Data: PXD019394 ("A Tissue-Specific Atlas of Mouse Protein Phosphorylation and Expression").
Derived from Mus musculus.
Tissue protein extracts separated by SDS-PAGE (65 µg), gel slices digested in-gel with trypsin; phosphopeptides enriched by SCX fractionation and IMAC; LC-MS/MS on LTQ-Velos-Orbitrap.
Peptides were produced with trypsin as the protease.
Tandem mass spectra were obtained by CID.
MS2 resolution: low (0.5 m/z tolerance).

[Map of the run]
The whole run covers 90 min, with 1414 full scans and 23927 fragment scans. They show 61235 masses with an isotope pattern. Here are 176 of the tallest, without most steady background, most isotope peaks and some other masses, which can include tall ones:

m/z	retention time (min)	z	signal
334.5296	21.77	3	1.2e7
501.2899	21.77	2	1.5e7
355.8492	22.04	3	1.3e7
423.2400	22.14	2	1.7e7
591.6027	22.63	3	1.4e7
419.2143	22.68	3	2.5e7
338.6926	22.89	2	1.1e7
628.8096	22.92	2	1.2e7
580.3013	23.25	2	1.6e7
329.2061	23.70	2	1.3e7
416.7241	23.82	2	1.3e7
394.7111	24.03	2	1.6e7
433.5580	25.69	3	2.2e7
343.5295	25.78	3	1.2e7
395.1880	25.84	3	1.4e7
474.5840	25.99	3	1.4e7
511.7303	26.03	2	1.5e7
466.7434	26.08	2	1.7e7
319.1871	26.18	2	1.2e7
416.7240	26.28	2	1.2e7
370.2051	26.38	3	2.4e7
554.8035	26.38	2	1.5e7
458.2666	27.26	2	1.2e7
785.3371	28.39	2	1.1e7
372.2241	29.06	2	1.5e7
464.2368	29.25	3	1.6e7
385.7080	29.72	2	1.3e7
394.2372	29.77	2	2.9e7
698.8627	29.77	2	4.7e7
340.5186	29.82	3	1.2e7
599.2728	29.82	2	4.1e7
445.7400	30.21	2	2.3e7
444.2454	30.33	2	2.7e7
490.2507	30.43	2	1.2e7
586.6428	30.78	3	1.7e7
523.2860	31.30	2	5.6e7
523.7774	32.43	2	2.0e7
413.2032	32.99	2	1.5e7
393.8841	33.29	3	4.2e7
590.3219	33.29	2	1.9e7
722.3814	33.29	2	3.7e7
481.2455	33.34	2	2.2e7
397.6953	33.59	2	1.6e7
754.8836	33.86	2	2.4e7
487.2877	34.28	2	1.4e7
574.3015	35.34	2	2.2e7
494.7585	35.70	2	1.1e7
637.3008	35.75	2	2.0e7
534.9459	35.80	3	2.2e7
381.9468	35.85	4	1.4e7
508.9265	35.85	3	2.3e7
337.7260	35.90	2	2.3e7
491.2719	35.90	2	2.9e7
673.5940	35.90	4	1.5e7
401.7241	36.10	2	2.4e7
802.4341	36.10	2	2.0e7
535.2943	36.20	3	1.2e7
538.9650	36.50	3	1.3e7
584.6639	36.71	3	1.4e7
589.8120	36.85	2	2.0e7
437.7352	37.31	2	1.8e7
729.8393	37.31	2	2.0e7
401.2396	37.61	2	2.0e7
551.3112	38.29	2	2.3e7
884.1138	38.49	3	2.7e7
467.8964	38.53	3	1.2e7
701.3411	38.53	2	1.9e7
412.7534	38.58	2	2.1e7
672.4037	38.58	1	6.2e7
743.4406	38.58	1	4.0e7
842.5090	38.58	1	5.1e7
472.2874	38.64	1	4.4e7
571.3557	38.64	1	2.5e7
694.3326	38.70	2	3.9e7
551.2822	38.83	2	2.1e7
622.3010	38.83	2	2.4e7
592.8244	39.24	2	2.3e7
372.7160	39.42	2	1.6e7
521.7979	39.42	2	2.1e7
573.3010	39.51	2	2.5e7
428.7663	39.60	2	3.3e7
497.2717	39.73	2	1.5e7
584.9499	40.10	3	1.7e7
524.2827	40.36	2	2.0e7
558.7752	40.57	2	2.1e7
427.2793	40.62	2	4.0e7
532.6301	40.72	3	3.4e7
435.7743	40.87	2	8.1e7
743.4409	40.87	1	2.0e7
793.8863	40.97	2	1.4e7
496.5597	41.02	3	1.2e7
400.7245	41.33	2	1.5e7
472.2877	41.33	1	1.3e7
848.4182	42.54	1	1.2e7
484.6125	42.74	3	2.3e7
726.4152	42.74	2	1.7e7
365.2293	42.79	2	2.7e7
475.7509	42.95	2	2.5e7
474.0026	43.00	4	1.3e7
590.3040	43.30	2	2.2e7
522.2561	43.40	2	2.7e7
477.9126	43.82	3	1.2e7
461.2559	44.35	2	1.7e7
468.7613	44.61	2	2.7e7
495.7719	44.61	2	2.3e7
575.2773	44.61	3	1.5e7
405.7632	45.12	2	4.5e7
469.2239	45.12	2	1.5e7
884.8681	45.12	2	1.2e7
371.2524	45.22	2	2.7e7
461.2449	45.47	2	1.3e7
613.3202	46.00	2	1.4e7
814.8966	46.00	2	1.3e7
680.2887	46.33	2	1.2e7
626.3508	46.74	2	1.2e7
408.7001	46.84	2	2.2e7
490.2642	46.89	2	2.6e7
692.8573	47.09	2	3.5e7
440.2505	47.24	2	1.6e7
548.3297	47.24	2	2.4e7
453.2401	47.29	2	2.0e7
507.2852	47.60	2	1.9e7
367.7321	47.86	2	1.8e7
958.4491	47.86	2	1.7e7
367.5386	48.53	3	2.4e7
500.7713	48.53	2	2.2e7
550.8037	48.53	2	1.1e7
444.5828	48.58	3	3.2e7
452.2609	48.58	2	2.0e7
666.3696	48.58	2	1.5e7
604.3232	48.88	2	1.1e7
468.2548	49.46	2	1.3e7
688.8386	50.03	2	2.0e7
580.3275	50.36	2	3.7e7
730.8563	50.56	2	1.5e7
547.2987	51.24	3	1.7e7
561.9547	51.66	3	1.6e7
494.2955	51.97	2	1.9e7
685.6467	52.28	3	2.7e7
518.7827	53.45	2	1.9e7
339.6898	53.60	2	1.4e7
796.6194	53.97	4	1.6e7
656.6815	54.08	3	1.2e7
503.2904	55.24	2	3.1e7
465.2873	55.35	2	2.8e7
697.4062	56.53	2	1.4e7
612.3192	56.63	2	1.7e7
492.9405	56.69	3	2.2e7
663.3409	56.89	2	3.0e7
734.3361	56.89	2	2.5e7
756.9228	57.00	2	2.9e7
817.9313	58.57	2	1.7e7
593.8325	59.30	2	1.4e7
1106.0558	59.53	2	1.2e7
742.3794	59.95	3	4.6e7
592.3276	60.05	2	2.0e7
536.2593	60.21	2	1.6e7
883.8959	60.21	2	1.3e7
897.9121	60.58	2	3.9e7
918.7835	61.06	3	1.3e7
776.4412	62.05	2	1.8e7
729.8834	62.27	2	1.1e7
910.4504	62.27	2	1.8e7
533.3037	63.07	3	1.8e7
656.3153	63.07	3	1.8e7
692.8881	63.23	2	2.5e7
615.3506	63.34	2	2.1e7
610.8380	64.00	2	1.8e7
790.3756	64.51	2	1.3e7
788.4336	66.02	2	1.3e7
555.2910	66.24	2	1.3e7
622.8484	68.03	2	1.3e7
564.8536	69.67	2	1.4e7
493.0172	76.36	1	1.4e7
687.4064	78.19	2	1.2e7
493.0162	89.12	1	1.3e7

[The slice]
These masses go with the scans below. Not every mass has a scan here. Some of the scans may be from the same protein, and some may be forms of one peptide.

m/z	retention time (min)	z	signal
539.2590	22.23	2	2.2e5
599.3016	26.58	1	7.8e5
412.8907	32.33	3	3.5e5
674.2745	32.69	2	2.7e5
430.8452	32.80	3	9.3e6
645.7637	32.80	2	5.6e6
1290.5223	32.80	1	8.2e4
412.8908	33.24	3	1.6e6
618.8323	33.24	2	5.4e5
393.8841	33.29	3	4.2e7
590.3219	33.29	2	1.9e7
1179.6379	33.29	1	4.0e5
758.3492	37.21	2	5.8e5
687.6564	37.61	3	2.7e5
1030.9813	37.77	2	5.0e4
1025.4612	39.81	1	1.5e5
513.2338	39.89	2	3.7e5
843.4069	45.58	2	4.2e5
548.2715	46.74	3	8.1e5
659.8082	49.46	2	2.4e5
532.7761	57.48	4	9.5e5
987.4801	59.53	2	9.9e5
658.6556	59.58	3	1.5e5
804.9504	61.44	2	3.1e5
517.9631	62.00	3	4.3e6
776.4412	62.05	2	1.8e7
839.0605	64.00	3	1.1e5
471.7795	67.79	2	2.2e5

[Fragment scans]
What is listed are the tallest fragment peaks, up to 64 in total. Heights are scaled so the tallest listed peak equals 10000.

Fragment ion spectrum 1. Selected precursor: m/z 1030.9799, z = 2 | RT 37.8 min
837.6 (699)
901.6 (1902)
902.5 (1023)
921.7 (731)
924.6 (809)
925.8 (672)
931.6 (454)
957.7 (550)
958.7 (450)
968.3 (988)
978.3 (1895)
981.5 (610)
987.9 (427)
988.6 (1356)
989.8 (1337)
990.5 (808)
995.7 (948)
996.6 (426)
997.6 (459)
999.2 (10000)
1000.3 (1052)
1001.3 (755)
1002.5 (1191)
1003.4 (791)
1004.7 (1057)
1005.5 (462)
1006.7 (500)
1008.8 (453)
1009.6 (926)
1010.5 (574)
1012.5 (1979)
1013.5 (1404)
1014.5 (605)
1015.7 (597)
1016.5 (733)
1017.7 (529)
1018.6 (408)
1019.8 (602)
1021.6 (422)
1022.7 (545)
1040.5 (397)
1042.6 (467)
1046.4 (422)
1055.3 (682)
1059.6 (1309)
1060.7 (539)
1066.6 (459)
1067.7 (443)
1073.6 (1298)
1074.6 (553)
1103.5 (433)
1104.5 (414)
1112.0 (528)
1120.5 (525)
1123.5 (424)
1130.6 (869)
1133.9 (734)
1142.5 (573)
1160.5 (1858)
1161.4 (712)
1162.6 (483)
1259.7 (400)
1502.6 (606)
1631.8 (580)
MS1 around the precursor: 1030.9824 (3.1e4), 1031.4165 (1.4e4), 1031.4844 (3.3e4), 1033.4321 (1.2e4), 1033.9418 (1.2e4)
Sequences that fit: {"GKEDEGE[+57.0215]EAASPM[+15.9949]LQIQR": "outside chance, 15%", "GKEDEGEE[+57.0215]AASPM[+15.9949]LQIQR": "outside chance, 10%", "something else": "favoured, 75%"}
These differ only in where the modification sits.
Protein: Cytoplasmic dynein 1 heavy chain 1 (Dync1h1, Q9JHU4), if the peptide is right
Labelled peaks, assuming the first:
y7: 901.6
y7 isotope: 902.5
y8: 988.6
b9: 1002.5
b9 isotope: 1003.4
y9-NH3: 1042.6
y9: 1059.6
y9 isotope: 1060.7
b10: 1073.6
b10 isotope: 1074.6
y10: 1130.6
b11-H2O: 1142.5
b11: 1160.5
b11 isotope: 1161.4
y11: 1259.7
y14: 1631.8

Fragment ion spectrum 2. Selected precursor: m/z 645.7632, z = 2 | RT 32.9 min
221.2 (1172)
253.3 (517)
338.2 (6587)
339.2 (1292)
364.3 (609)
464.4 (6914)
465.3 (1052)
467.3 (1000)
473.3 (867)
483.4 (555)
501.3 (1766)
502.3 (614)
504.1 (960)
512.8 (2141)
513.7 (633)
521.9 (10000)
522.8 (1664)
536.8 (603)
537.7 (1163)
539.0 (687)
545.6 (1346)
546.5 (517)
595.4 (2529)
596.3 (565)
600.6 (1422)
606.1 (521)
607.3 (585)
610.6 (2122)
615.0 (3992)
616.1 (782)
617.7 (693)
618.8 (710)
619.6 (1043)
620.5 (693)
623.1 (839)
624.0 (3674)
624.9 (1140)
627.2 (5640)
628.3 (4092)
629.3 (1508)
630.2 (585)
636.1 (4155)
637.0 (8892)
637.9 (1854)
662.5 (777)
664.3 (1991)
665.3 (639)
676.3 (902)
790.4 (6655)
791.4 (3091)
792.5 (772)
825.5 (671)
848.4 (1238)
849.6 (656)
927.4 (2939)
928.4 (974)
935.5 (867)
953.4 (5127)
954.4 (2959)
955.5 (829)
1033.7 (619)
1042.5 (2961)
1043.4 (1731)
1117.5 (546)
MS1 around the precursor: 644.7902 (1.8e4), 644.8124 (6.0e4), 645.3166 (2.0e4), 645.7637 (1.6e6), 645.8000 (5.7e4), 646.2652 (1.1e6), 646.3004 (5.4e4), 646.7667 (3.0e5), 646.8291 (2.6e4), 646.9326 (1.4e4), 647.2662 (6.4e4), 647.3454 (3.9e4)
Sequences that fit: {"TFDHYC[+57.0215]EYR": "secure, 99%"}
Protein: Cytoplasmic dynein 1 heavy chain 1 (Dync1h1, Q9JHU4)
Labelled peaks:
a2: 221.2
y2: 338.2
b3: 364.3
y6++: 464.4
y3: 467.3
a4: 473.3
b4-H2O: 483.4
b4: 501.3
b4 isotope: 502.3
y7-H2O++: 512.8
y7++: 521.9
y8++: 595.4
y4: 627.2
p-H2O++: 637.0
b5: 664.3
b5 isotope: 665.3
y5: 790.4
y5 isotope: 791.4
y6: 927.4
y6 isotope: 928.4
b7-H2O: 935.5
b7: 953.4
b7 isotope: 954.4
y7: 1042.5
y7 isotope: 1043.4

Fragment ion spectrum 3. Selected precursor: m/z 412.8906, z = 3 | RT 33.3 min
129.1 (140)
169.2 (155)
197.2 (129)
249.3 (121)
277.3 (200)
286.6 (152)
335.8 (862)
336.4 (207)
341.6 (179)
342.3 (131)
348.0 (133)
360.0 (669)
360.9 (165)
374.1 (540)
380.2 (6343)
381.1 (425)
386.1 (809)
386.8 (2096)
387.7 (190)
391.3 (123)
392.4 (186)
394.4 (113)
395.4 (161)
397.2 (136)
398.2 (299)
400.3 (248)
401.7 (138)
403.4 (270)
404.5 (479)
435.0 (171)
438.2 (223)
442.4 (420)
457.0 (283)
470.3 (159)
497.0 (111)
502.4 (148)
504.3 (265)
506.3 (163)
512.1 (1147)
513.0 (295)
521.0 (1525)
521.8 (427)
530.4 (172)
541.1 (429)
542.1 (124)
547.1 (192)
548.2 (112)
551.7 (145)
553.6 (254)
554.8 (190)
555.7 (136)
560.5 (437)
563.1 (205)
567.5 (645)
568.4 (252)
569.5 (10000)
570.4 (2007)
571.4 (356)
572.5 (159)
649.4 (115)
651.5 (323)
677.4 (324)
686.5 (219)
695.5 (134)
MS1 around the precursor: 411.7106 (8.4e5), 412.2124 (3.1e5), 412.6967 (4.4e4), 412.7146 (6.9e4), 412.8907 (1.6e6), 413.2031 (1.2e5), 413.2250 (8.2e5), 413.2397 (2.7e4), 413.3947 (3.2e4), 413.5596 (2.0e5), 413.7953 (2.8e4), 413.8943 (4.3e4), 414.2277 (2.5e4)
Sequences that fit: {"VPQIEVETH[+57.0215]K": "favoured, 70%", "something else": "outside chance, 30%"}
Protein: Cytoplasmic dynein 1 heavy chain 1 (Dync1h1, Q9JHU4), if the peptide is right
Labelled peaks:
y5++: 335.8
y9+++: 380.2
y6++: 400.3
b4: 438.2
y3: 442.4
y7++: 457.0
y8-H2O++: 512.1
y8++: 521.0
b5: 567.5
b5 isotope: 568.4
y9++: 569.5

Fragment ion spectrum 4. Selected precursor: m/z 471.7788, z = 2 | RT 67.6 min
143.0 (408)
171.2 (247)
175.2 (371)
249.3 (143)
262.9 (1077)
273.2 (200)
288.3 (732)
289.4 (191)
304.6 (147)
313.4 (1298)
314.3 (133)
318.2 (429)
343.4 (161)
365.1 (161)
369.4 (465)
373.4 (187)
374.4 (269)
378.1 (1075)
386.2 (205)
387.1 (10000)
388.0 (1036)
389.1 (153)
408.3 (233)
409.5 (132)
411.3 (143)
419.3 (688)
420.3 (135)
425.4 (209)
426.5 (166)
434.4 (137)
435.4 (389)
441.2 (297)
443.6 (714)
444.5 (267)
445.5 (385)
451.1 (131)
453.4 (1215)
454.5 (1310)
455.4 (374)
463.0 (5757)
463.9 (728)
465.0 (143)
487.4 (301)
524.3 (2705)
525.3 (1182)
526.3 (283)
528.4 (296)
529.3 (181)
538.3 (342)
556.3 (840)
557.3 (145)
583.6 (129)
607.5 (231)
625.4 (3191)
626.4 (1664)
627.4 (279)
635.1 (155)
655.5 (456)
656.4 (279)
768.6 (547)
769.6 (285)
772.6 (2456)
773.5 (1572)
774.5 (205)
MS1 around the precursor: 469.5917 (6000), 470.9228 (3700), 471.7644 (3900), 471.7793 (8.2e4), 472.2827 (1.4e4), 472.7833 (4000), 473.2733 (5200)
Sequences that fit: {"GLFTHVLR": "secure, 99%"}
Protein: Cytoplasmic dynein 1 heavy chain 1 (Dync1h1, Q9JHU4)
Labelled peaks:
b2: 171.2
y1: 175.2
y4++: 262.9
y2: 288.3
y5++: 313.4
b3: 318.2
y3-H2O: 369.4
y6-H2O++: 378.1
y6++ or y3: 387.1
b4: 419.3
b4 isotope: 420.3
p-H2O++: 463.0
y4: 524.3
y4 isotope: 525.3
a5: 528.4
b5-H2O: 538.3
b5: 556.3
b5 isotope: 557.3
y5-H2O: 607.5
y5: 625.4
y5 isotope: 626.4
b6: 655.5
b7: 768.6
b7 isotope: 769.6
y6: 772.6
y6 isotope: 773.5

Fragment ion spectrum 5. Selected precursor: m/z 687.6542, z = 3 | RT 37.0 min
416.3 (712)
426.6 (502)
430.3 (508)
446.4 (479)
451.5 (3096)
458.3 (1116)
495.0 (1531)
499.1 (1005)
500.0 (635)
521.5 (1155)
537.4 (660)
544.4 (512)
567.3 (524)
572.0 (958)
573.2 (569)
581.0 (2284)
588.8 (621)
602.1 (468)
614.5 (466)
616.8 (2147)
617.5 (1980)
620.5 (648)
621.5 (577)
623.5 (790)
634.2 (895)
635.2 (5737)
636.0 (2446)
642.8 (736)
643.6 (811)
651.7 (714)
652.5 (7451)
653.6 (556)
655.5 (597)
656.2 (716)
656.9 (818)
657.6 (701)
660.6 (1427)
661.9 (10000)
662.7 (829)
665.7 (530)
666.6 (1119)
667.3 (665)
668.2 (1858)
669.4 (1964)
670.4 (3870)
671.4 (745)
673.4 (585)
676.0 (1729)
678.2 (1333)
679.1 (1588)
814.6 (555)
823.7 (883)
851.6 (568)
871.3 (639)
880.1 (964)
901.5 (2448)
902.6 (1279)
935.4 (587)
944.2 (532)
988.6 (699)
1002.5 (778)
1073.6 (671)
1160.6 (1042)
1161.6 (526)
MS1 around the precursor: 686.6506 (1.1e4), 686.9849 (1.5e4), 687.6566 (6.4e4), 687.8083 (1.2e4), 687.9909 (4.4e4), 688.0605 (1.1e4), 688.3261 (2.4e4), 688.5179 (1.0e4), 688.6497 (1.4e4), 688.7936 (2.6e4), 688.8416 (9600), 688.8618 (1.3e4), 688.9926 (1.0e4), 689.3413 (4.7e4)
Sequences that fit: {"GKEDE[+57.0215]GEEAASPM[+15.9949]LQIQR": "outside chance, 20%", "[+57.0215]-GKEDEGEEAASPM[+15.9949]LQIQR": "outside chance, 15%", "GKED[+57.0215]EGEEAASPM[+15.9949]LQIQR": "outside chance, 10%", "GKE[+57.0215]DEGEEAASPM[+15.9949]LQIQR": "outside chance, 10%", "something else": "uncertain, 45%"}
These differ only in where the modification sits.
Protein: Cytoplasmic dynein 1 heavy chain 1 (Dync1h1, Q9JHU4), if the peptide is right
Labelled peaks, assuming the first:
y3: 416.3
b4: 430.3
y7++: 451.5
y8++: 495.0
y9-H2O++: 521.5
b10++: 537.4
y4: 544.4
b11++: 581.0
b6: 673.4
b15++: 823.7
b16++: 880.1
y7: 901.5
y7 isotope: 902.6
y8: 988.6
b10: 1073.6
b11: 1160.6
b11 isotope: 1161.6

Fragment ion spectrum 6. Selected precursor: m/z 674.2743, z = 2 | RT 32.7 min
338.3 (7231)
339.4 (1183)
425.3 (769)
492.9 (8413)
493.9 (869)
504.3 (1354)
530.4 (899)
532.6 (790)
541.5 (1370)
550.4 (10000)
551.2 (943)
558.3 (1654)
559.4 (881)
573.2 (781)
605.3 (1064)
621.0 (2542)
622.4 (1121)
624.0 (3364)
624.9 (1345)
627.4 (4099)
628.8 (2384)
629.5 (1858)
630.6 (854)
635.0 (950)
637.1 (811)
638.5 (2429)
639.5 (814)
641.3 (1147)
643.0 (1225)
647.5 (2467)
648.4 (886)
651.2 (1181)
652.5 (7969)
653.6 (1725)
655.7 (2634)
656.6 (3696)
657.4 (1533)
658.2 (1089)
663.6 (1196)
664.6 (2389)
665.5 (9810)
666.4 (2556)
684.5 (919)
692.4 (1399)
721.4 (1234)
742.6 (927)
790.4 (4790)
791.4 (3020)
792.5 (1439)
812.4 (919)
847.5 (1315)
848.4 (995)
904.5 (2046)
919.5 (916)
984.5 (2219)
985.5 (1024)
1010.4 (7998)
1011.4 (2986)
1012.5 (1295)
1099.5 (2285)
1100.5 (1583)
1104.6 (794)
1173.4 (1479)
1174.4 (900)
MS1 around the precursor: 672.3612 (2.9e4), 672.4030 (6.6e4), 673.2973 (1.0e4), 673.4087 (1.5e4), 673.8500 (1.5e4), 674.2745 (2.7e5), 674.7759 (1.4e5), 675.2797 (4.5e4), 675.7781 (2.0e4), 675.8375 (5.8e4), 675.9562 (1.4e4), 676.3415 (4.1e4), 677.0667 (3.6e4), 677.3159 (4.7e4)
Against scan 2, the neutral mass is about 57.02 Da heavier. The peaks in common include that scan's y2, y4 and y5. Shifted by that mass, divided by the ion's charge: that scan's b4 to 558.3, b5 to 721.4, b7 to 1010.4, y6 to 984.5, y6++ to 492.9.
Sequences that fit: {"TFDH[+57.0215]YC[+57.0215]EYR": "favoured, 75%", "something else": "outside chance, 25%"}
Protein: Cytoplasmic dynein 1 heavy chain 1 (Dync1h1, Q9JHU4), if the peptide is right
Labelled peaks:
y2: 338.3
y6++: 492.9
a4: 530.4
y7++: 550.4
b4: 558.3
y8++: 624.0
y4: 627.4
p-H2O++: 665.5
b5: 721.4
y5: 790.4
y5 isotope: 791.4
y6: 984.5
y6 isotope: 985.5
b7: 1010.4
b7 isotope: 1011.4
y7: 1099.5
y7 isotope: 1100.5

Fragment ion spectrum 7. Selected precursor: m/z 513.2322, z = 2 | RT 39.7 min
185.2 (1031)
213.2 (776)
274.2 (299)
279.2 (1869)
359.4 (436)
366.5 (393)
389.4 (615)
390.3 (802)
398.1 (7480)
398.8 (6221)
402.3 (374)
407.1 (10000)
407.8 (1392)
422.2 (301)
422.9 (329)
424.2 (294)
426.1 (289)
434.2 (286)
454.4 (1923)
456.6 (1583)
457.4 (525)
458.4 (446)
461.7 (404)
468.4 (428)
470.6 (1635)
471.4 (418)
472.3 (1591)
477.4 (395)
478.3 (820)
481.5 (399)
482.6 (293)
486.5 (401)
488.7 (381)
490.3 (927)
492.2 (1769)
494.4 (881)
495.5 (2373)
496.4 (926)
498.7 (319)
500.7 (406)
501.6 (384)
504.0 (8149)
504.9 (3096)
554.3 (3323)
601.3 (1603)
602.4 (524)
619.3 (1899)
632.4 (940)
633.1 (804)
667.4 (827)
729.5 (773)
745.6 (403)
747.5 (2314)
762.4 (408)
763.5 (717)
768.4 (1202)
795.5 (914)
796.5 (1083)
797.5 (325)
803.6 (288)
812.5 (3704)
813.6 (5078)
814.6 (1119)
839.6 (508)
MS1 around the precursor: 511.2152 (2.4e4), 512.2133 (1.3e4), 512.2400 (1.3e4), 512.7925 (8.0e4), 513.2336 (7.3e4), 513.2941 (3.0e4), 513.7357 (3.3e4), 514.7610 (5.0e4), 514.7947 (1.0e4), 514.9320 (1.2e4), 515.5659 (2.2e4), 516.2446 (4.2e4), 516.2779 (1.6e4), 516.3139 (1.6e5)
Sequences that fit: {"DAATIM[+15.9949]QPY": "secure, 99%"}
Protein: Cytoplasmic dynein 1 heavy chain 1 (Dync1h1, Q9JHU4)
Labelled peaks:
y2: 279.2
b4: 359.4
y3-NH3: 390.3
y3: 407.1
b5-H2O: 454.4
b5: 472.3
p-H2O++: 504.0
y4: 554.3
b6-H2O: 601.3
b6-H2O isotope: 602.4
b6: 619.3
y5: 667.4
b7: 747.5
y6: 768.4
y7: 839.6

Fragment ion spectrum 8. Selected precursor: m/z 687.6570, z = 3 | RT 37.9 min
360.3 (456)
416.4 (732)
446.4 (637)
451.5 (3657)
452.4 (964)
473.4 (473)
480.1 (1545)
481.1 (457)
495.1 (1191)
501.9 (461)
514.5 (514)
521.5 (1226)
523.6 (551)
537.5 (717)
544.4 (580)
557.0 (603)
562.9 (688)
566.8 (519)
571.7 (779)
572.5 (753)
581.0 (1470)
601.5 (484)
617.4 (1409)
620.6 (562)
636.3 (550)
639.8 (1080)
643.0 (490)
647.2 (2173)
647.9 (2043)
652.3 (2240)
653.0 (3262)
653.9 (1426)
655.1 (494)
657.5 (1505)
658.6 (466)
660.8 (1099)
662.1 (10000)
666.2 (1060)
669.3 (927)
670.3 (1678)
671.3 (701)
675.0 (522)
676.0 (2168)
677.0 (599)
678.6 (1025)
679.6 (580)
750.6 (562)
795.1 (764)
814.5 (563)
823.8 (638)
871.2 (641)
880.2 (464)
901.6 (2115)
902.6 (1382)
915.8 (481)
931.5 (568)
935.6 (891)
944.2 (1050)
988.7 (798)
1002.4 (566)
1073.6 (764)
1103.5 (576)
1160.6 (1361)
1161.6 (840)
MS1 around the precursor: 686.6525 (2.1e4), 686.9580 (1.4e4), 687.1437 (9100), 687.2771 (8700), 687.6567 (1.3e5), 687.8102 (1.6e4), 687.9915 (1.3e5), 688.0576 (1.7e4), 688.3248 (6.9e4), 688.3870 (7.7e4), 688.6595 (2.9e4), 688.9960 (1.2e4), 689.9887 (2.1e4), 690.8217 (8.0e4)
Sequences that fit: {"GKED[+57.0215]EGEEAASPM[+15.9949]LQIQR": "outside chance, 15%", "[+57.0215]-GKEDEGEEAASPM[+15.9949]LQIQR": "outside chance, 10%", "GKEDE[+57.0215]GEEAASPM[+15.9949]LQIQR": "outside chance, 10%", "GKE[+57.0215]DEGEEAASPM[+15.9949]LQIQR": "outside chance, 10%", "something else": "uncertain, 55%"}
These differ only in where the modification sits.
Protein: Cytoplasmic dynein 1 heavy chain 1 (Dync1h1, Q9JHU4), if the peptide is right
Labelled peaks, assuming the first:
y3: 416.4
y7++: 451.5
y8++: 495.1
b9++: 501.9
y9-H2O++: 521.5
b10++: 537.5
y4: 544.4
b11++: 581.0
y5: 657.5
y5 isotope: 658.6
y7: 901.6
y7 isotope: 902.6
b8: 931.5
b17++: 944.2
y8: 988.7
b9: 1002.4
b10: 1073.6
b11: 1160.6
b11 isotope: 1161.6

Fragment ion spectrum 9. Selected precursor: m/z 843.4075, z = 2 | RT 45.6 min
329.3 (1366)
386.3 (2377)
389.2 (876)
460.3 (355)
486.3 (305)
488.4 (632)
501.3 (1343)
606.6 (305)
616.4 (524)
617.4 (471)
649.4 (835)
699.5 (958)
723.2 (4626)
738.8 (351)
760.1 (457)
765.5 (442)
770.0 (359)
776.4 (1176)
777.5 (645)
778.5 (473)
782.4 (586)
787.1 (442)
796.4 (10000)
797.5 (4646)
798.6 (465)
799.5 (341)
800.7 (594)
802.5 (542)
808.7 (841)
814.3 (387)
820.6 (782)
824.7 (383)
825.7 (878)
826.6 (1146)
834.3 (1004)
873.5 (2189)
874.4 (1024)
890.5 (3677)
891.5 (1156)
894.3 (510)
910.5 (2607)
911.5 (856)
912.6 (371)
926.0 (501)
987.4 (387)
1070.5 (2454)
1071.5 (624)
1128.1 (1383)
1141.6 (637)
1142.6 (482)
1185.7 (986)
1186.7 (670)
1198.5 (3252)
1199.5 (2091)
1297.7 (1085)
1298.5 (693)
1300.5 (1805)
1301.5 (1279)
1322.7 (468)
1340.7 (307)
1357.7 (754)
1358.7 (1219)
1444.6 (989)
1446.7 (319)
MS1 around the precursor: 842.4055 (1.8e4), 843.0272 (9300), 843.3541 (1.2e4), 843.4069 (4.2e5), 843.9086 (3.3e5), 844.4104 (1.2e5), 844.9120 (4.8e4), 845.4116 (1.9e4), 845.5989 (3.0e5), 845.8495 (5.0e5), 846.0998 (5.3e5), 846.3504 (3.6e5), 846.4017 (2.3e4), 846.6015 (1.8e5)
Sequences that fit: {"IQFVGAC[+57.0215]NPPTD[+57.0215]PGR": "favoured, 70%", "something else": "outside chance, 30%"}
Protein: Cytoplasmic dynein 1 heavy chain 1 (Dync1h1, Q9JHU4), if the peptide is right
Labelled peaks:
y3: 329.3
b3: 389.2
a4: 460.3
b4: 488.4
y4: 501.3
b6: 616.4
y12++: 649.4
y6: 699.5
y13++: 723.2
b7: 776.4
b7 isotope: 777.5
y14++: 787.1
y7: 796.4
y7 isotope: 797.5
p-H2O++: 834.3
b8-NH3: 873.5
b8-NH3 isotope: 874.4
b8: 890.5
b8 isotope: 891.5
y8: 910.5
y8 isotope: 911.5
b9: 987.4
y9: 1070.5
y9 isotope: 1071.5
y10: 1141.6
y10 isotope: 1142.6
b11: 1185.7
b11 isotope: 1186.7
y11: 1198.5
y11 isotope: 1199.5
y12: 1297.7
y12 isotope: 1298.5
b12-NH3: 1340.7
b12: 1357.7
y13: 1444.6

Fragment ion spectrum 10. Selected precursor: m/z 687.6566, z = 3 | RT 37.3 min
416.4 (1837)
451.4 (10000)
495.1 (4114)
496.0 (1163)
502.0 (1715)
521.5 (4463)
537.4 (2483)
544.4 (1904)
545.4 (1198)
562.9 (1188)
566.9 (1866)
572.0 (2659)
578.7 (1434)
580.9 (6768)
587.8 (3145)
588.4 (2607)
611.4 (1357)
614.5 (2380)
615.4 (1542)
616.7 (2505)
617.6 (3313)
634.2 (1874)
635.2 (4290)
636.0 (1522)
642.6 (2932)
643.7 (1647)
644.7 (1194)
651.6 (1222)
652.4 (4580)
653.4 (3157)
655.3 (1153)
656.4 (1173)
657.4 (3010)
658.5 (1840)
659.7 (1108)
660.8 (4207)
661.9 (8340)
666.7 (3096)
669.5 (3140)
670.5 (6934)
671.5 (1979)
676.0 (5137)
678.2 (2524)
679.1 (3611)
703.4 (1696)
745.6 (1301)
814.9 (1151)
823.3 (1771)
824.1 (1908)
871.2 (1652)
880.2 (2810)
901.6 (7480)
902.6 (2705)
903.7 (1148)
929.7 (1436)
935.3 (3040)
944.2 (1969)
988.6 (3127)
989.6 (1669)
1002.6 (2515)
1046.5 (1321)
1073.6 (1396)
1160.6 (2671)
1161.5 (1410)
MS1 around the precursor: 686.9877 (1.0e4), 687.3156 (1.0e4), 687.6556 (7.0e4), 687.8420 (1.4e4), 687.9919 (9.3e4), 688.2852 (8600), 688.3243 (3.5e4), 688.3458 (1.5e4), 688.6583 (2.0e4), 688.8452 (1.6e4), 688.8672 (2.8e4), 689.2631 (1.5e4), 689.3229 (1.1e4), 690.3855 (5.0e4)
Sequences that fit: {"[+57.0215]-GKEDEGEEAASPM[+15.9949]LQIQR": "outside chance, 20%", "GKED[+57.0215]EGEEAASPM[+15.9949]LQIQR": "outside chance, 15%", "GKEDE[+57.0215]GEEAASPM[+15.9949]LQIQR": "outside chance, 10%", "GKE[+57.0215]DEGEEAASPM[+15.9949]LQIQR": "outside chance, 10%", "something else": "uncertain, 45%"}
These differ only in where the modification sits.
Protein: Cytoplasmic dynein 1 heavy chain 1 (Dync1h1, Q9JHU4), if the peptide is right
Labelled peaks, assuming the first:
y3: 416.4
y7++: 451.4
y8++: 495.1
b9++: 502.0
b10++: 537.4
y4: 544.4
b11-H2O++: 572.0
b11++: 580.9
b6-H2O: 655.3
b6-NH3: 656.4
y5: 657.4
b15++: 823.3
b16++: 880.2
y7: 901.6
y7 isotope: 902.6
b17++: 944.2
y8: 988.6
y8 isotope: 989.6
b9: 1002.6
b10: 1073.6
b11: 1160.6
b11 isotope: 1161.5

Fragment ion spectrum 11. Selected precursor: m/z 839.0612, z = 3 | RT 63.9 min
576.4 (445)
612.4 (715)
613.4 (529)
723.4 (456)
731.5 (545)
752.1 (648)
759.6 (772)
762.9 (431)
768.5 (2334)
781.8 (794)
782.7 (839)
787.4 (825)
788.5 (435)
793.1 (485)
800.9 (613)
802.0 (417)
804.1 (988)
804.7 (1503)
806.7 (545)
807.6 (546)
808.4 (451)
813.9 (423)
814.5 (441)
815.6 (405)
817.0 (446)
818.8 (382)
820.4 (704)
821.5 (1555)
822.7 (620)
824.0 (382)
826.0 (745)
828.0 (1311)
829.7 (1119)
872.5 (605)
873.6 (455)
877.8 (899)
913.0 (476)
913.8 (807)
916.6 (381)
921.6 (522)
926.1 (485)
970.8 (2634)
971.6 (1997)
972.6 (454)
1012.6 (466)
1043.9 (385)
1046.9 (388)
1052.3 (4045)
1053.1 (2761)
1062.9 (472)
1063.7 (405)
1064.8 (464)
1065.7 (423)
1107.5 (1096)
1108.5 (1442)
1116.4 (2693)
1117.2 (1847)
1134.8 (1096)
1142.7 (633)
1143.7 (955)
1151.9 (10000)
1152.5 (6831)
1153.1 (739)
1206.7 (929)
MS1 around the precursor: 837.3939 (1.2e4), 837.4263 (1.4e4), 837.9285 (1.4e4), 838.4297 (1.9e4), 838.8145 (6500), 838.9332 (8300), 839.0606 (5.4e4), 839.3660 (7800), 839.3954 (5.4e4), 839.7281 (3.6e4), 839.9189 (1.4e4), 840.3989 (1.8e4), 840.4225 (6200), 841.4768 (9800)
Sequences that fit: {"NVAQYN[+0.9840]ANHPDFPMQIEQLER": "uncertain, 50%", "NVAQYNAN[+0.9840]HPDFPMQIEQLER": "uncertain, 45%"}
These differ only in where the modification sits.
Protein: Cytoplasmic dynein 1 heavy chain 1 (Dync1h1, Q9JHU4)
Labelled peaks, assuming the first:
b5: 576.4
y6: 787.4
y6 isotope: 788.5
y13++: 820.4
y14++: 877.8
y16++: 970.8
y17++: 1052.3
y18++: 1116.4
y9: 1143.7
y19++: 1151.9

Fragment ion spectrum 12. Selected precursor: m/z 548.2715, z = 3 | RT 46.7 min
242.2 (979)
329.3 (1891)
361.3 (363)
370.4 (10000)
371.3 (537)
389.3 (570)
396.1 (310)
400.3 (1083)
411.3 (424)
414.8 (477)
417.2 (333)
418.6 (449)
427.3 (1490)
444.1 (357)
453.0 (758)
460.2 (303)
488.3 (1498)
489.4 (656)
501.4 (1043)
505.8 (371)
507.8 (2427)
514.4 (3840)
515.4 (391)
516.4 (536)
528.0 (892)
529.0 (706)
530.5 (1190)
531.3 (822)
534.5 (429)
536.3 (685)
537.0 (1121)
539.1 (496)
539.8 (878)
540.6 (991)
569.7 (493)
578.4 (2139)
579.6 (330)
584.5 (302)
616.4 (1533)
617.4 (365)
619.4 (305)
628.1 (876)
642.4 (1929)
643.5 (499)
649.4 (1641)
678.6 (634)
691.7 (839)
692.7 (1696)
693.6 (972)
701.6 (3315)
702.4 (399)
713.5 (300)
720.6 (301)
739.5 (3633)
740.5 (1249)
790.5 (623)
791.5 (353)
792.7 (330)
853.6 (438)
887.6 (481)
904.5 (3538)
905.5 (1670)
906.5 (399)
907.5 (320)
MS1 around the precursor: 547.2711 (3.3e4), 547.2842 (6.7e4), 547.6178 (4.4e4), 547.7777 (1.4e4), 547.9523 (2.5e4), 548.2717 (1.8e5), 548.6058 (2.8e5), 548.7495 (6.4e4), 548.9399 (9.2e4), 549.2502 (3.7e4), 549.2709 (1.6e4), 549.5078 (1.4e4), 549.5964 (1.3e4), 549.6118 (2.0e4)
Sequences that fit: {"IQFVGAC[+71.0371]NPPTDPGR": "favoured, 75%", "something else": "outside chance, 25%"}
Protein: Cytoplasmic dynein 1 heavy chain 1 (Dync1h1, Q9JHU4), if the peptide is right
Labelled peaks:
b2: 242.2
y3: 329.3
y7++: 370.4
b3: 389.3
y8++ or y4-NH3: 427.3
b4: 488.3
b4 isotope: 489.4
b9++: 501.4
y9++: 514.4
y11++: 578.4
b6: 616.4
b6 isotope: 617.4
y12++: 628.1
y6: 642.4
y6 isotope: 643.5
y13++: 701.6
y7: 739.5
y7 isotope: 740.5
b7: 790.5
b7 isotope: 791.5
y8: 853.6
b8: 904.5
b8 isotope: 905.5

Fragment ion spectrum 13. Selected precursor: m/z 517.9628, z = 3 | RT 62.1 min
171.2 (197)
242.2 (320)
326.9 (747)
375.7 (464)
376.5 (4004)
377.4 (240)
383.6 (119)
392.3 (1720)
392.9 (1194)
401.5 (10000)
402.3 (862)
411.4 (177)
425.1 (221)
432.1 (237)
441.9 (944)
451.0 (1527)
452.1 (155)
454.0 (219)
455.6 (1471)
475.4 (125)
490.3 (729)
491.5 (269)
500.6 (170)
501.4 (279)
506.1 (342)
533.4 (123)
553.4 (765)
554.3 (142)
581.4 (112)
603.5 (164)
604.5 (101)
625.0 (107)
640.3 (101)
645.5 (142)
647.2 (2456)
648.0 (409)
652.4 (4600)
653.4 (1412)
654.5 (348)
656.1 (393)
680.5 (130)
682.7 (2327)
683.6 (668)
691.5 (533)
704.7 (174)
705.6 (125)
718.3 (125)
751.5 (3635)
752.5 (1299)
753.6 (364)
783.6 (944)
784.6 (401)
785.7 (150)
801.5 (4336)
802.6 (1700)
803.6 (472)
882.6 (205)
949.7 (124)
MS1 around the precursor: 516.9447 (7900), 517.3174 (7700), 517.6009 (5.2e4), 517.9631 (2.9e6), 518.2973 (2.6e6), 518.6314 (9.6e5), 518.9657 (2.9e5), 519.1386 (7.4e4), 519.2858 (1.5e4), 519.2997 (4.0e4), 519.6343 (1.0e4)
Sequences that fit: {"VAAPDVVVPTLDTVR": "secure, 99%"}
Protein: Cytoplasmic dynein 1 heavy chain 1 (Dync1h1, Q9JHU4)
Labelled peaks:
b3: 242.2
b7++: 326.9
b8++: 376.5
y7-H2O++: 392.3
y7++: 401.5
b9++: 425.1
y8-H2O++: 441.9
y8++: 451.0
y4: 490.3
y4 isotope: 491.5
b6: 553.4
b6 isotope: 554.3
y12-H2O++: 647.2
b7: 652.4
b7 isotope: 653.4
y12++: 656.1
y13-H2O++: 682.7
y13++: 691.5
b8: 751.5
b8 isotope: 752.5
y7-H2O: 783.6
y7-H2O isotope: 784.6
y7: 801.5
y7 isotope: 802.6
y8-H2O: 882.6
b10: 949.7

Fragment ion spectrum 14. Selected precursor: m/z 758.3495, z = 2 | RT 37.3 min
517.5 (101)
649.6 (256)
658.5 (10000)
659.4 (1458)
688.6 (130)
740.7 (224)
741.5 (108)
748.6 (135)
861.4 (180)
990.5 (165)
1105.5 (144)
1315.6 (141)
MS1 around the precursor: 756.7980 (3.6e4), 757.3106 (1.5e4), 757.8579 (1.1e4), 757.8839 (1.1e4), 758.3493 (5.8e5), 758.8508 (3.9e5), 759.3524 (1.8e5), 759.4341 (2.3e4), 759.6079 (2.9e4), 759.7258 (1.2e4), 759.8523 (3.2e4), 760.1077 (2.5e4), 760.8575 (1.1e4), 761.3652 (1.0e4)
Sequences that fit: {"SIPLDEGED[+57.0215]EAQR": "outside chance, 15%", "SIPLDEGE[+57.0215]DEAQR": "outside chance, 10%", "SIPLDEGEDE[+57.0215]AQR": "outside chance, 10%", "something else": "favoured, 65%"}
These differ only in where the modification sits.
Protein: Cytoplasmic dynein 1 heavy chain 1 (Dync1h1, Q9JHU4), if the peptide is right
Labelled peaks, assuming the first:
y11-H2O++: 649.6
y11++: 658.5

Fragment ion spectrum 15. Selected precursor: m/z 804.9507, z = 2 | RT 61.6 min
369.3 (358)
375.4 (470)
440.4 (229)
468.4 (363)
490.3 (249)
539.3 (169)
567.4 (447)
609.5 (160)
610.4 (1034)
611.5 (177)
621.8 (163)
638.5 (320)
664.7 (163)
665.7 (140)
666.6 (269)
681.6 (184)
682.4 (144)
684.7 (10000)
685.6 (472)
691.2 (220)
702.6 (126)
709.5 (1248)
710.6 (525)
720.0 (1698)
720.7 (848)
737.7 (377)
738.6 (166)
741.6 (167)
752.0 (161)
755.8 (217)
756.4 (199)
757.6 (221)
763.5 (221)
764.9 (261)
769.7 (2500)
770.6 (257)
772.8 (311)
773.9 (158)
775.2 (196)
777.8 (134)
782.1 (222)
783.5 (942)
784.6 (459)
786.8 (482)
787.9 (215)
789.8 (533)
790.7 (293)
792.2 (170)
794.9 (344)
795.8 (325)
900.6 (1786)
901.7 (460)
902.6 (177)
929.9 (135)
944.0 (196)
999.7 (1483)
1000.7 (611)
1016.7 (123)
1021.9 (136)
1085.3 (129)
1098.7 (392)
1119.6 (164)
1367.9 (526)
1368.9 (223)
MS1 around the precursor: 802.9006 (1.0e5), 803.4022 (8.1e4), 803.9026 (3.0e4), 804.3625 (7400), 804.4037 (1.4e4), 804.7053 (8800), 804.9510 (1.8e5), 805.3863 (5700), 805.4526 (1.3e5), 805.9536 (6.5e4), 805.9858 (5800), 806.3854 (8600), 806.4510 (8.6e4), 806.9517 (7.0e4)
Against scan 13, the neutral mass is about 57.02 Da heavier. Recurring here: scan 13's y4. Moved by the same mass, divided by the ion's charge: scan 13's b6 to 610.4, b7 to 709.5, y12++ to 684.7, y13++ to 720.0.
Sequences that fit: {"VAAPD[+57.0215]VVVPTLDTVR": "favoured, 75%", "something else": "outside chance, 25%"}
Protein: Cytoplasmic dynein 1 heavy chain 1 (Dync1h1, Q9JHU4), if the peptide is right
Labelled peaks:
y3: 375.4
y4: 490.3
b6: 610.4
b6 isotope: 611.5
y12++: 684.7
b7: 709.5
b7 isotope: 710.6
y13++: 720.0
y14++: 755.8
y7-H2O: 783.5
y8: 900.6
y8 isotope: 901.7
y9: 999.7
y9 isotope: 1000.7
y10: 1098.7
y12: 1367.9
y12 isotope: 1368.9

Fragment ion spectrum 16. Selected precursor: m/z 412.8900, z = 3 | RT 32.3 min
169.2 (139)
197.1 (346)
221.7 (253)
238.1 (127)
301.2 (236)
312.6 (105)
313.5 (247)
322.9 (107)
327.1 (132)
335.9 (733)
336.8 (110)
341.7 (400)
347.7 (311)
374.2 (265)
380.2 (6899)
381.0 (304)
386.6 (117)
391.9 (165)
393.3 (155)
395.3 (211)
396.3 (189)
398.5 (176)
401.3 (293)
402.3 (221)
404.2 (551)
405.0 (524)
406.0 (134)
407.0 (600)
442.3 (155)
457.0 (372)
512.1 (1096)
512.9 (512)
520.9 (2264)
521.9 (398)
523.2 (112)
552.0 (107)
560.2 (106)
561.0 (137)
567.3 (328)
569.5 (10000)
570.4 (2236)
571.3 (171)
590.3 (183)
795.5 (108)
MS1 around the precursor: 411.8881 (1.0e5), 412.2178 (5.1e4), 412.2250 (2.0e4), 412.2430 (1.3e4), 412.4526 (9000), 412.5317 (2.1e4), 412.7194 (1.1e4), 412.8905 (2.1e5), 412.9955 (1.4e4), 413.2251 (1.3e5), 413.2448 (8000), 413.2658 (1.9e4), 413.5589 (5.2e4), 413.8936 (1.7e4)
Sequences that fit: {"VPQIEVETH[+57.0215]K": "favoured, 70%", "something else": "outside chance, 30%"}
Protein: Cytoplasmic dynein 1 heavy chain 1 (Dync1h1, Q9JHU4), if the peptide is right
Labelled peaks:
b2: 197.1
y3++: 221.7
y5++: 335.9
y8+++: 347.7
y9+++: 380.2
p-H2O+++: 407.0
y7++: 457.0
y8-H2O++ or y8-NH3++: 512.1
y8++: 520.9
b5: 567.3
y9++: 569.5

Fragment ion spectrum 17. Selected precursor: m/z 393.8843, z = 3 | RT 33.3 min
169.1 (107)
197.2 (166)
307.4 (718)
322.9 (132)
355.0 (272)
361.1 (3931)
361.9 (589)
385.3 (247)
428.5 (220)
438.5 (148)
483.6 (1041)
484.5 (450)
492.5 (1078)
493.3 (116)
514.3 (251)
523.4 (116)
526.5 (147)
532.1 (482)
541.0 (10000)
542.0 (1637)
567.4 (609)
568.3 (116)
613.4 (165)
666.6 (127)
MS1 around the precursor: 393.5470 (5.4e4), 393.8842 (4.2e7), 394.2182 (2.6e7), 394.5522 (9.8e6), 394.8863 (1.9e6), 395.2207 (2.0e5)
Sequences that fit: {"VPQIEVETHK": "secure, 99%"}
Protein: Cytoplasmic dynein 1 heavy chain 1 (Dync1h1, Q9JHU4)
Labelled peaks:
b2: 197.2
y9+++: 361.1
y3: 385.3
y7++: 428.5
y8-H2O++ or y8-NH3++: 483.6
y8++: 492.5
y4: 514.3
y9-H2O++: 532.1
y9++: 541.0
b5: 567.4
b5 isotope: 568.3
y5: 613.4

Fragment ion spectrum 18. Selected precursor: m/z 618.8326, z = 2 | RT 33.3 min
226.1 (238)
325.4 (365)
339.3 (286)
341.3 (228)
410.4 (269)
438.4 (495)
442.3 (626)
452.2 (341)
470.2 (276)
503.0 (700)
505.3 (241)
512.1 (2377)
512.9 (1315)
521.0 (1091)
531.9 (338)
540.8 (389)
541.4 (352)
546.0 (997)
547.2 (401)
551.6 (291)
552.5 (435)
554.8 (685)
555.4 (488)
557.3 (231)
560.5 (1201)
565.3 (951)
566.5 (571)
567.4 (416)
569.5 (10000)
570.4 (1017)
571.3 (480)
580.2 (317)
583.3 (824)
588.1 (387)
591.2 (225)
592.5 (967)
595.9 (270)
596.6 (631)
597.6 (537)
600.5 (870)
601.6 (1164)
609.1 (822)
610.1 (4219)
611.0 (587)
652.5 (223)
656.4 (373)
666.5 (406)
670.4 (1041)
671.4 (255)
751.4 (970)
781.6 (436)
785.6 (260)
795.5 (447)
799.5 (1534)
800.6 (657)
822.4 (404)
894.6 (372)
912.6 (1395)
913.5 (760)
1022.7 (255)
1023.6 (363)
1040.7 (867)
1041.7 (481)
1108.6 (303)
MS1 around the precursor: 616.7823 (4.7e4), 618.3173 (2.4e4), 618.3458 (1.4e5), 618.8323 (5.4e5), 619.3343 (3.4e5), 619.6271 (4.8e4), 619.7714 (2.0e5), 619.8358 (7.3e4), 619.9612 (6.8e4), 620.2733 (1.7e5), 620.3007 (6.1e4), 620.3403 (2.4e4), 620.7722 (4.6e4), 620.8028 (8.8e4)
Compared with scan 17, the neutral mass is about 57.02 Da heavier. Recurring here: that scan's b5. Moved by the same mass, divided by the ion's charge: that scan's y3 to 442.3, y4 to 571.3, y5 to 670.4, y8++ to 521.0, y9++ to 569.5.
Sequences that fit: {"VPQIEVETH[+57.0215]K": "probable, 85%", "something else": "outside chance, 15%"}
Protein: Cytoplasmic dynein 1 heavy chain 1 (Dync1h1, Q9JHU4)
Labelled peaks:
y2: 341.3
a4: 410.4
b4: 438.4
y3: 442.3
y8++: 521.0
b9++: 546.0
y9-H2O++: 560.5
b5: 567.4
y9++: 569.5
y4: 571.3
p-H2O++: 610.1
y5-H2O: 652.5
b6: 666.5
y5: 670.4
y5 isotope: 671.4
y6-H2O: 781.6
b7: 795.5
y6: 799.5
y6 isotope: 800.6
y7-H2O: 894.6
y7: 912.6
y7 isotope: 913.5
y8-H2O: 1022.7
y8-NH3: 1023.6
y8: 1040.7
y8 isotope: 1041.7

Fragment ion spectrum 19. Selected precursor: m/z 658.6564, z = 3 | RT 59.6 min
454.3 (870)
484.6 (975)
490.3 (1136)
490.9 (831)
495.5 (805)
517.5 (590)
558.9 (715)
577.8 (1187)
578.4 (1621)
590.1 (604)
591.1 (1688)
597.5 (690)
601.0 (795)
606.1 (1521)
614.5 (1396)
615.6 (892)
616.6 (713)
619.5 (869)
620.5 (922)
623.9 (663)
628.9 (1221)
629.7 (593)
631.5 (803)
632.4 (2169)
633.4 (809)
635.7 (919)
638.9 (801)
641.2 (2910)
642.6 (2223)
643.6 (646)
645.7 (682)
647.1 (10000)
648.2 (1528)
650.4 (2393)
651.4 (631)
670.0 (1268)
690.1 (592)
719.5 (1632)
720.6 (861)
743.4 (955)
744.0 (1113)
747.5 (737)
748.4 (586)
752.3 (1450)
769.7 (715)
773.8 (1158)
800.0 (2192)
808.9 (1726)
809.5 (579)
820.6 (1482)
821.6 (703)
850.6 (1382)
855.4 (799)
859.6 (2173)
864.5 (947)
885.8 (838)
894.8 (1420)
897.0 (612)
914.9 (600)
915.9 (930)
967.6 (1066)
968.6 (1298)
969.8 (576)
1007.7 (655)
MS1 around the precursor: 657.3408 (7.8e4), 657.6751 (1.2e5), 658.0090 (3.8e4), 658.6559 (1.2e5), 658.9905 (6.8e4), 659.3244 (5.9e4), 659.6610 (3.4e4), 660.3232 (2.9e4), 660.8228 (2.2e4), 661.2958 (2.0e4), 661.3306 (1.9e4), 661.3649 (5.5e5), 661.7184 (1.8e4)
Sequences that fit: {"DAATIM[+15.9949]QPYFTSN[+0.9840]GLVTK": "probable, 95%"}
Protein: Cytoplasmic dynein 1 heavy chain 1 (Dync1h1, Q9JHU4)
Labelled peaks:
b5-H2O: 454.3
y9++: 484.6
y5: 517.5
b10++: 577.8
b6 or b11-H2O++: 619.5
y6: 632.4
y6 isotope: 633.4
y7: 719.5
y7 isotope: 720.6
b7: 747.5
y13++: 752.3
y8: 820.6
y8 isotope: 821.6
y16++: 894.8
y9: 967.6
b9: 1007.7

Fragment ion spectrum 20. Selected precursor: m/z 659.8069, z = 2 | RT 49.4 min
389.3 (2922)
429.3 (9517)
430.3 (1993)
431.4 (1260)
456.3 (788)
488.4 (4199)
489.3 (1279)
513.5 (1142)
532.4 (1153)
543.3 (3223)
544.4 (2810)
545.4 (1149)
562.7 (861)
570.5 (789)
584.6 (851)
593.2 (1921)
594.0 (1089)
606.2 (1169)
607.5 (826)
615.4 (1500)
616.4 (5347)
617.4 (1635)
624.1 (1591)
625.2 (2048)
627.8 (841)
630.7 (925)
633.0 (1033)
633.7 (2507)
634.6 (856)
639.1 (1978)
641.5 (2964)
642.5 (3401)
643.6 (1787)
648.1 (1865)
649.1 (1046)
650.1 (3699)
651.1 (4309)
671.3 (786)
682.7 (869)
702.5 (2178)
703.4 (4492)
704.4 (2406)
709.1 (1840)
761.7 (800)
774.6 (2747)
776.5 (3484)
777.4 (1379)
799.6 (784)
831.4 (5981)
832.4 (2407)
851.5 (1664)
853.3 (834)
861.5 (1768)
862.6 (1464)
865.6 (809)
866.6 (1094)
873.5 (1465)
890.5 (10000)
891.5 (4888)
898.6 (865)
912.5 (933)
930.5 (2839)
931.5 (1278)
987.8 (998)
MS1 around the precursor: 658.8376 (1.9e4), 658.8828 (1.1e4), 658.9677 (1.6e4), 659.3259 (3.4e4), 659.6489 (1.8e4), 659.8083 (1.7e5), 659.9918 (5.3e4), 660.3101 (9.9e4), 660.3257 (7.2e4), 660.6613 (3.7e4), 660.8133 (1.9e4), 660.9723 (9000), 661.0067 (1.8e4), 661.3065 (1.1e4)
Sequences that fit: {"IQFVGAC[+57.0215]NPPTD": "secure, 99%"}
Protein: Cytoplasmic dynein 1 heavy chain 1 (Dync1h1, Q9JHU4)
Labelled peaks:
b3: 389.3
y4: 429.3
y4 isotope: 430.3
b4: 488.4
b4 isotope: 489.3
y5: 543.3
b5: 545.4
b6: 616.4
b6 isotope: 617.4
p-H2O++: 651.1
y6: 703.4
y6 isotope: 704.4
b7: 776.5
b7 isotope: 777.4
y8: 831.4
y8 isotope: 832.4
b8-NH3: 873.5
b8: 890.5
b8 isotope: 891.5
y9-H2O: 912.5
y9: 930.5
y9 isotope: 931.5

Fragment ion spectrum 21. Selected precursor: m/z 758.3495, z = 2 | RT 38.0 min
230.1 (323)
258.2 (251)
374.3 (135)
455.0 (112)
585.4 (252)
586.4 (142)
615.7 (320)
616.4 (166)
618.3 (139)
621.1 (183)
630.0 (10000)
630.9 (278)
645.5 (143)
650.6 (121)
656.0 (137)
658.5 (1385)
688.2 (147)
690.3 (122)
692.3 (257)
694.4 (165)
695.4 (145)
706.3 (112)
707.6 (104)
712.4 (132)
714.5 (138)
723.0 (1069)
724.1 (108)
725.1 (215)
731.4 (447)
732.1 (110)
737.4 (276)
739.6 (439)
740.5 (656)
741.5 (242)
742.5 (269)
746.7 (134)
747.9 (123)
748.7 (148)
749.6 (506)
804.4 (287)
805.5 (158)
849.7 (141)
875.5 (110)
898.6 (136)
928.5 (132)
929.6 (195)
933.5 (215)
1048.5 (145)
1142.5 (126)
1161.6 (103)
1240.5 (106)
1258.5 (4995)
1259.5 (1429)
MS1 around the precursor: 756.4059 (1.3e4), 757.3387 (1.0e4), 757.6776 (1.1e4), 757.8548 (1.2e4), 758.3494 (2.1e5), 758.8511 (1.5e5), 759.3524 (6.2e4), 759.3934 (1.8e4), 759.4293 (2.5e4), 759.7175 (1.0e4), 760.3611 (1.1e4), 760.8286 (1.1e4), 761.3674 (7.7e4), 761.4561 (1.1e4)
Sequences that fit: {"[+57.0215]-SIPLDEGEDEAQR": "uncertain, 60%", "something else": "uncertain, 40%"}
Protein: Cytoplasmic dynein 1 heavy chain 1 (Dync1h1, Q9JHU4), if the peptide is right
Labelled peaks:
a2: 230.1
b2: 258.2
y11++: 630.0
p-H2O++: 749.6
y7: 804.4
y7 isotope: 805.5
y8: 933.5
y11: 1258.5
y11 isotope: 1259.5

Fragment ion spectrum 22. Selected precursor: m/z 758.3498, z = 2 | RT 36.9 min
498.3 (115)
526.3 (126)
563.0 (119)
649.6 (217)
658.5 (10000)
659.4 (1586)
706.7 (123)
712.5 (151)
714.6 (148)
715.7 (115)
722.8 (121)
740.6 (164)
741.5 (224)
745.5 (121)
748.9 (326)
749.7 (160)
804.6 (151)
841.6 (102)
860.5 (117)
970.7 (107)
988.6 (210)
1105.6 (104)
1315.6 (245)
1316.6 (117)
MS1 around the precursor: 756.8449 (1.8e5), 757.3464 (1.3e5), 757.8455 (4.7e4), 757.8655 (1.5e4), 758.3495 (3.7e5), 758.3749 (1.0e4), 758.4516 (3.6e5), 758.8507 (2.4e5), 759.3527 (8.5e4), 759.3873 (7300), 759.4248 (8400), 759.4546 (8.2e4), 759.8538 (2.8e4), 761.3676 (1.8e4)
Sequences that fit: {"SIPLDEGED[+57.0215]EAQR": "outside chance, 25%", "SIPLDEGEDE[+57.0215]AQR": "outside chance, 20%", "SIPLDE[+57.0215]GEDEAQR": "outside chance, 15%", "SIPLDEGE[+57.0215]DEAQR": "outside chance, 5%", "something else": "outside chance, 35%"}
These differ only in where the modification sits.
Protein: Cytoplasmic dynein 1 heavy chain 1 (Dync1h1, Q9JHU4), if the peptide is right
Labelled peaks, assuming the first:
y11-H2O++: 649.6
y11++: 658.5
b7: 712.5
b8: 841.6
y11: 1315.6
y11 isotope: 1316.6

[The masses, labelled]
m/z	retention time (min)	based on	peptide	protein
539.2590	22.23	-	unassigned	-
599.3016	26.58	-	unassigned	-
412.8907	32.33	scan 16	VPQIEVETH[+57.0215]K (uncertain)	Dync1h1, if the peptide is right
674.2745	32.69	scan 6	TFDH[+57.0215]YC[+57.0215]EYR (uncertain)	Dync1h1, if the peptide is right
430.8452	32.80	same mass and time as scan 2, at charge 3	TFDHYC[+57.0215]EYR	Dync1h1
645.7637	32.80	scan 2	TFDHYC[+57.0215]EYR	Dync1h1
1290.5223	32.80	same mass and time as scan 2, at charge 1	TFDHYC[+57.0215]EYR	Dync1h1
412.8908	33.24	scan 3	VPQIEVETH[+57.0215]K (uncertain)	Dync1h1, if the peptide is right
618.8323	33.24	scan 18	VPQIEVETH[+57.0215]K	Dync1h1
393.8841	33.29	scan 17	VPQIEVETHK	Dync1h1
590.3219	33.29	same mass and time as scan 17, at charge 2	VPQIEVETHK	Dync1h1
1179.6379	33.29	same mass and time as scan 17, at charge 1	VPQIEVETHK	Dync1h1
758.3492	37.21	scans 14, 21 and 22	[+57.0215]-SIPLDEGEDEAQR (uncertain)	Dync1h1, if the peptide is right
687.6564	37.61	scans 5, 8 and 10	[+57.0215]-GKEDEGEEAASPM[+15.9949]LQIQR (only a guess)	Dync1h1, if the peptide is right
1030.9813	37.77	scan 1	GKEDEGE[+57.0215]EAASPM[+15.9949]LQIQR (only a guess)	Dync1h1, if the peptide is right
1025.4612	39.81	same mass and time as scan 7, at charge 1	DAATIM[+15.9949]QPY	Dync1h1
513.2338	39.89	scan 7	DAATIM[+15.9949]QPY	Dync1h1
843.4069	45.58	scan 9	IQFVGAC[+57.0215]NPPTD[+57.0215]PGR (uncertain)	Dync1h1, if the peptide is right
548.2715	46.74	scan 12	IQFVGAC[+71.0371]NPPTDPGR (uncertain)	Dync1h1, if the peptide is right
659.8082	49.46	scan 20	IQFVGAC[+57.0215]NPPTD	Dync1h1
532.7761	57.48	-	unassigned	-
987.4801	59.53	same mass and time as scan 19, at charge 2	DAATIM[+15.9949]QPYFTSN[+0.9840]GLVTK	Dync1h1
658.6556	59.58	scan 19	DAATIM[+15.9949]QPYFTSN[+0.9840]GLVTK	Dync1h1
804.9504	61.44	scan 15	VAAPD[+57.0215]VVVPTLDTVR (uncertain)	Dync1h1, if the peptide is right
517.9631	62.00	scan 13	VAAPDVVVPTLDTVR	Dync1h1
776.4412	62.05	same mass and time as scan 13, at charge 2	VAAPDVVVPTLDTVR	Dync1h1
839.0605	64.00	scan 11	NVAQYN[+0.9840]ANHPDFPMQIEQLER (site uncertain)	Dync1h1
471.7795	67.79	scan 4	GLFTHVLR	Dync1h1

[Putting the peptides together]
- Scans 2, 4, 7, 11, 13, 17, 18, 19 and 20: 8 peptides of Cytoplasmic dynein 1 heavy chain 1 (Dync1h1, Q9JHU4). These scans cover residues 2276-2283, 2416-2433, 2466-2486, 2550-2574, 2632-2640 and 2704-2715 of its 4644 residues. Scans 1, 3, 5, 6, 8, 9, 10, 12, 14, 15, 16, 21 and 22 may belong here too.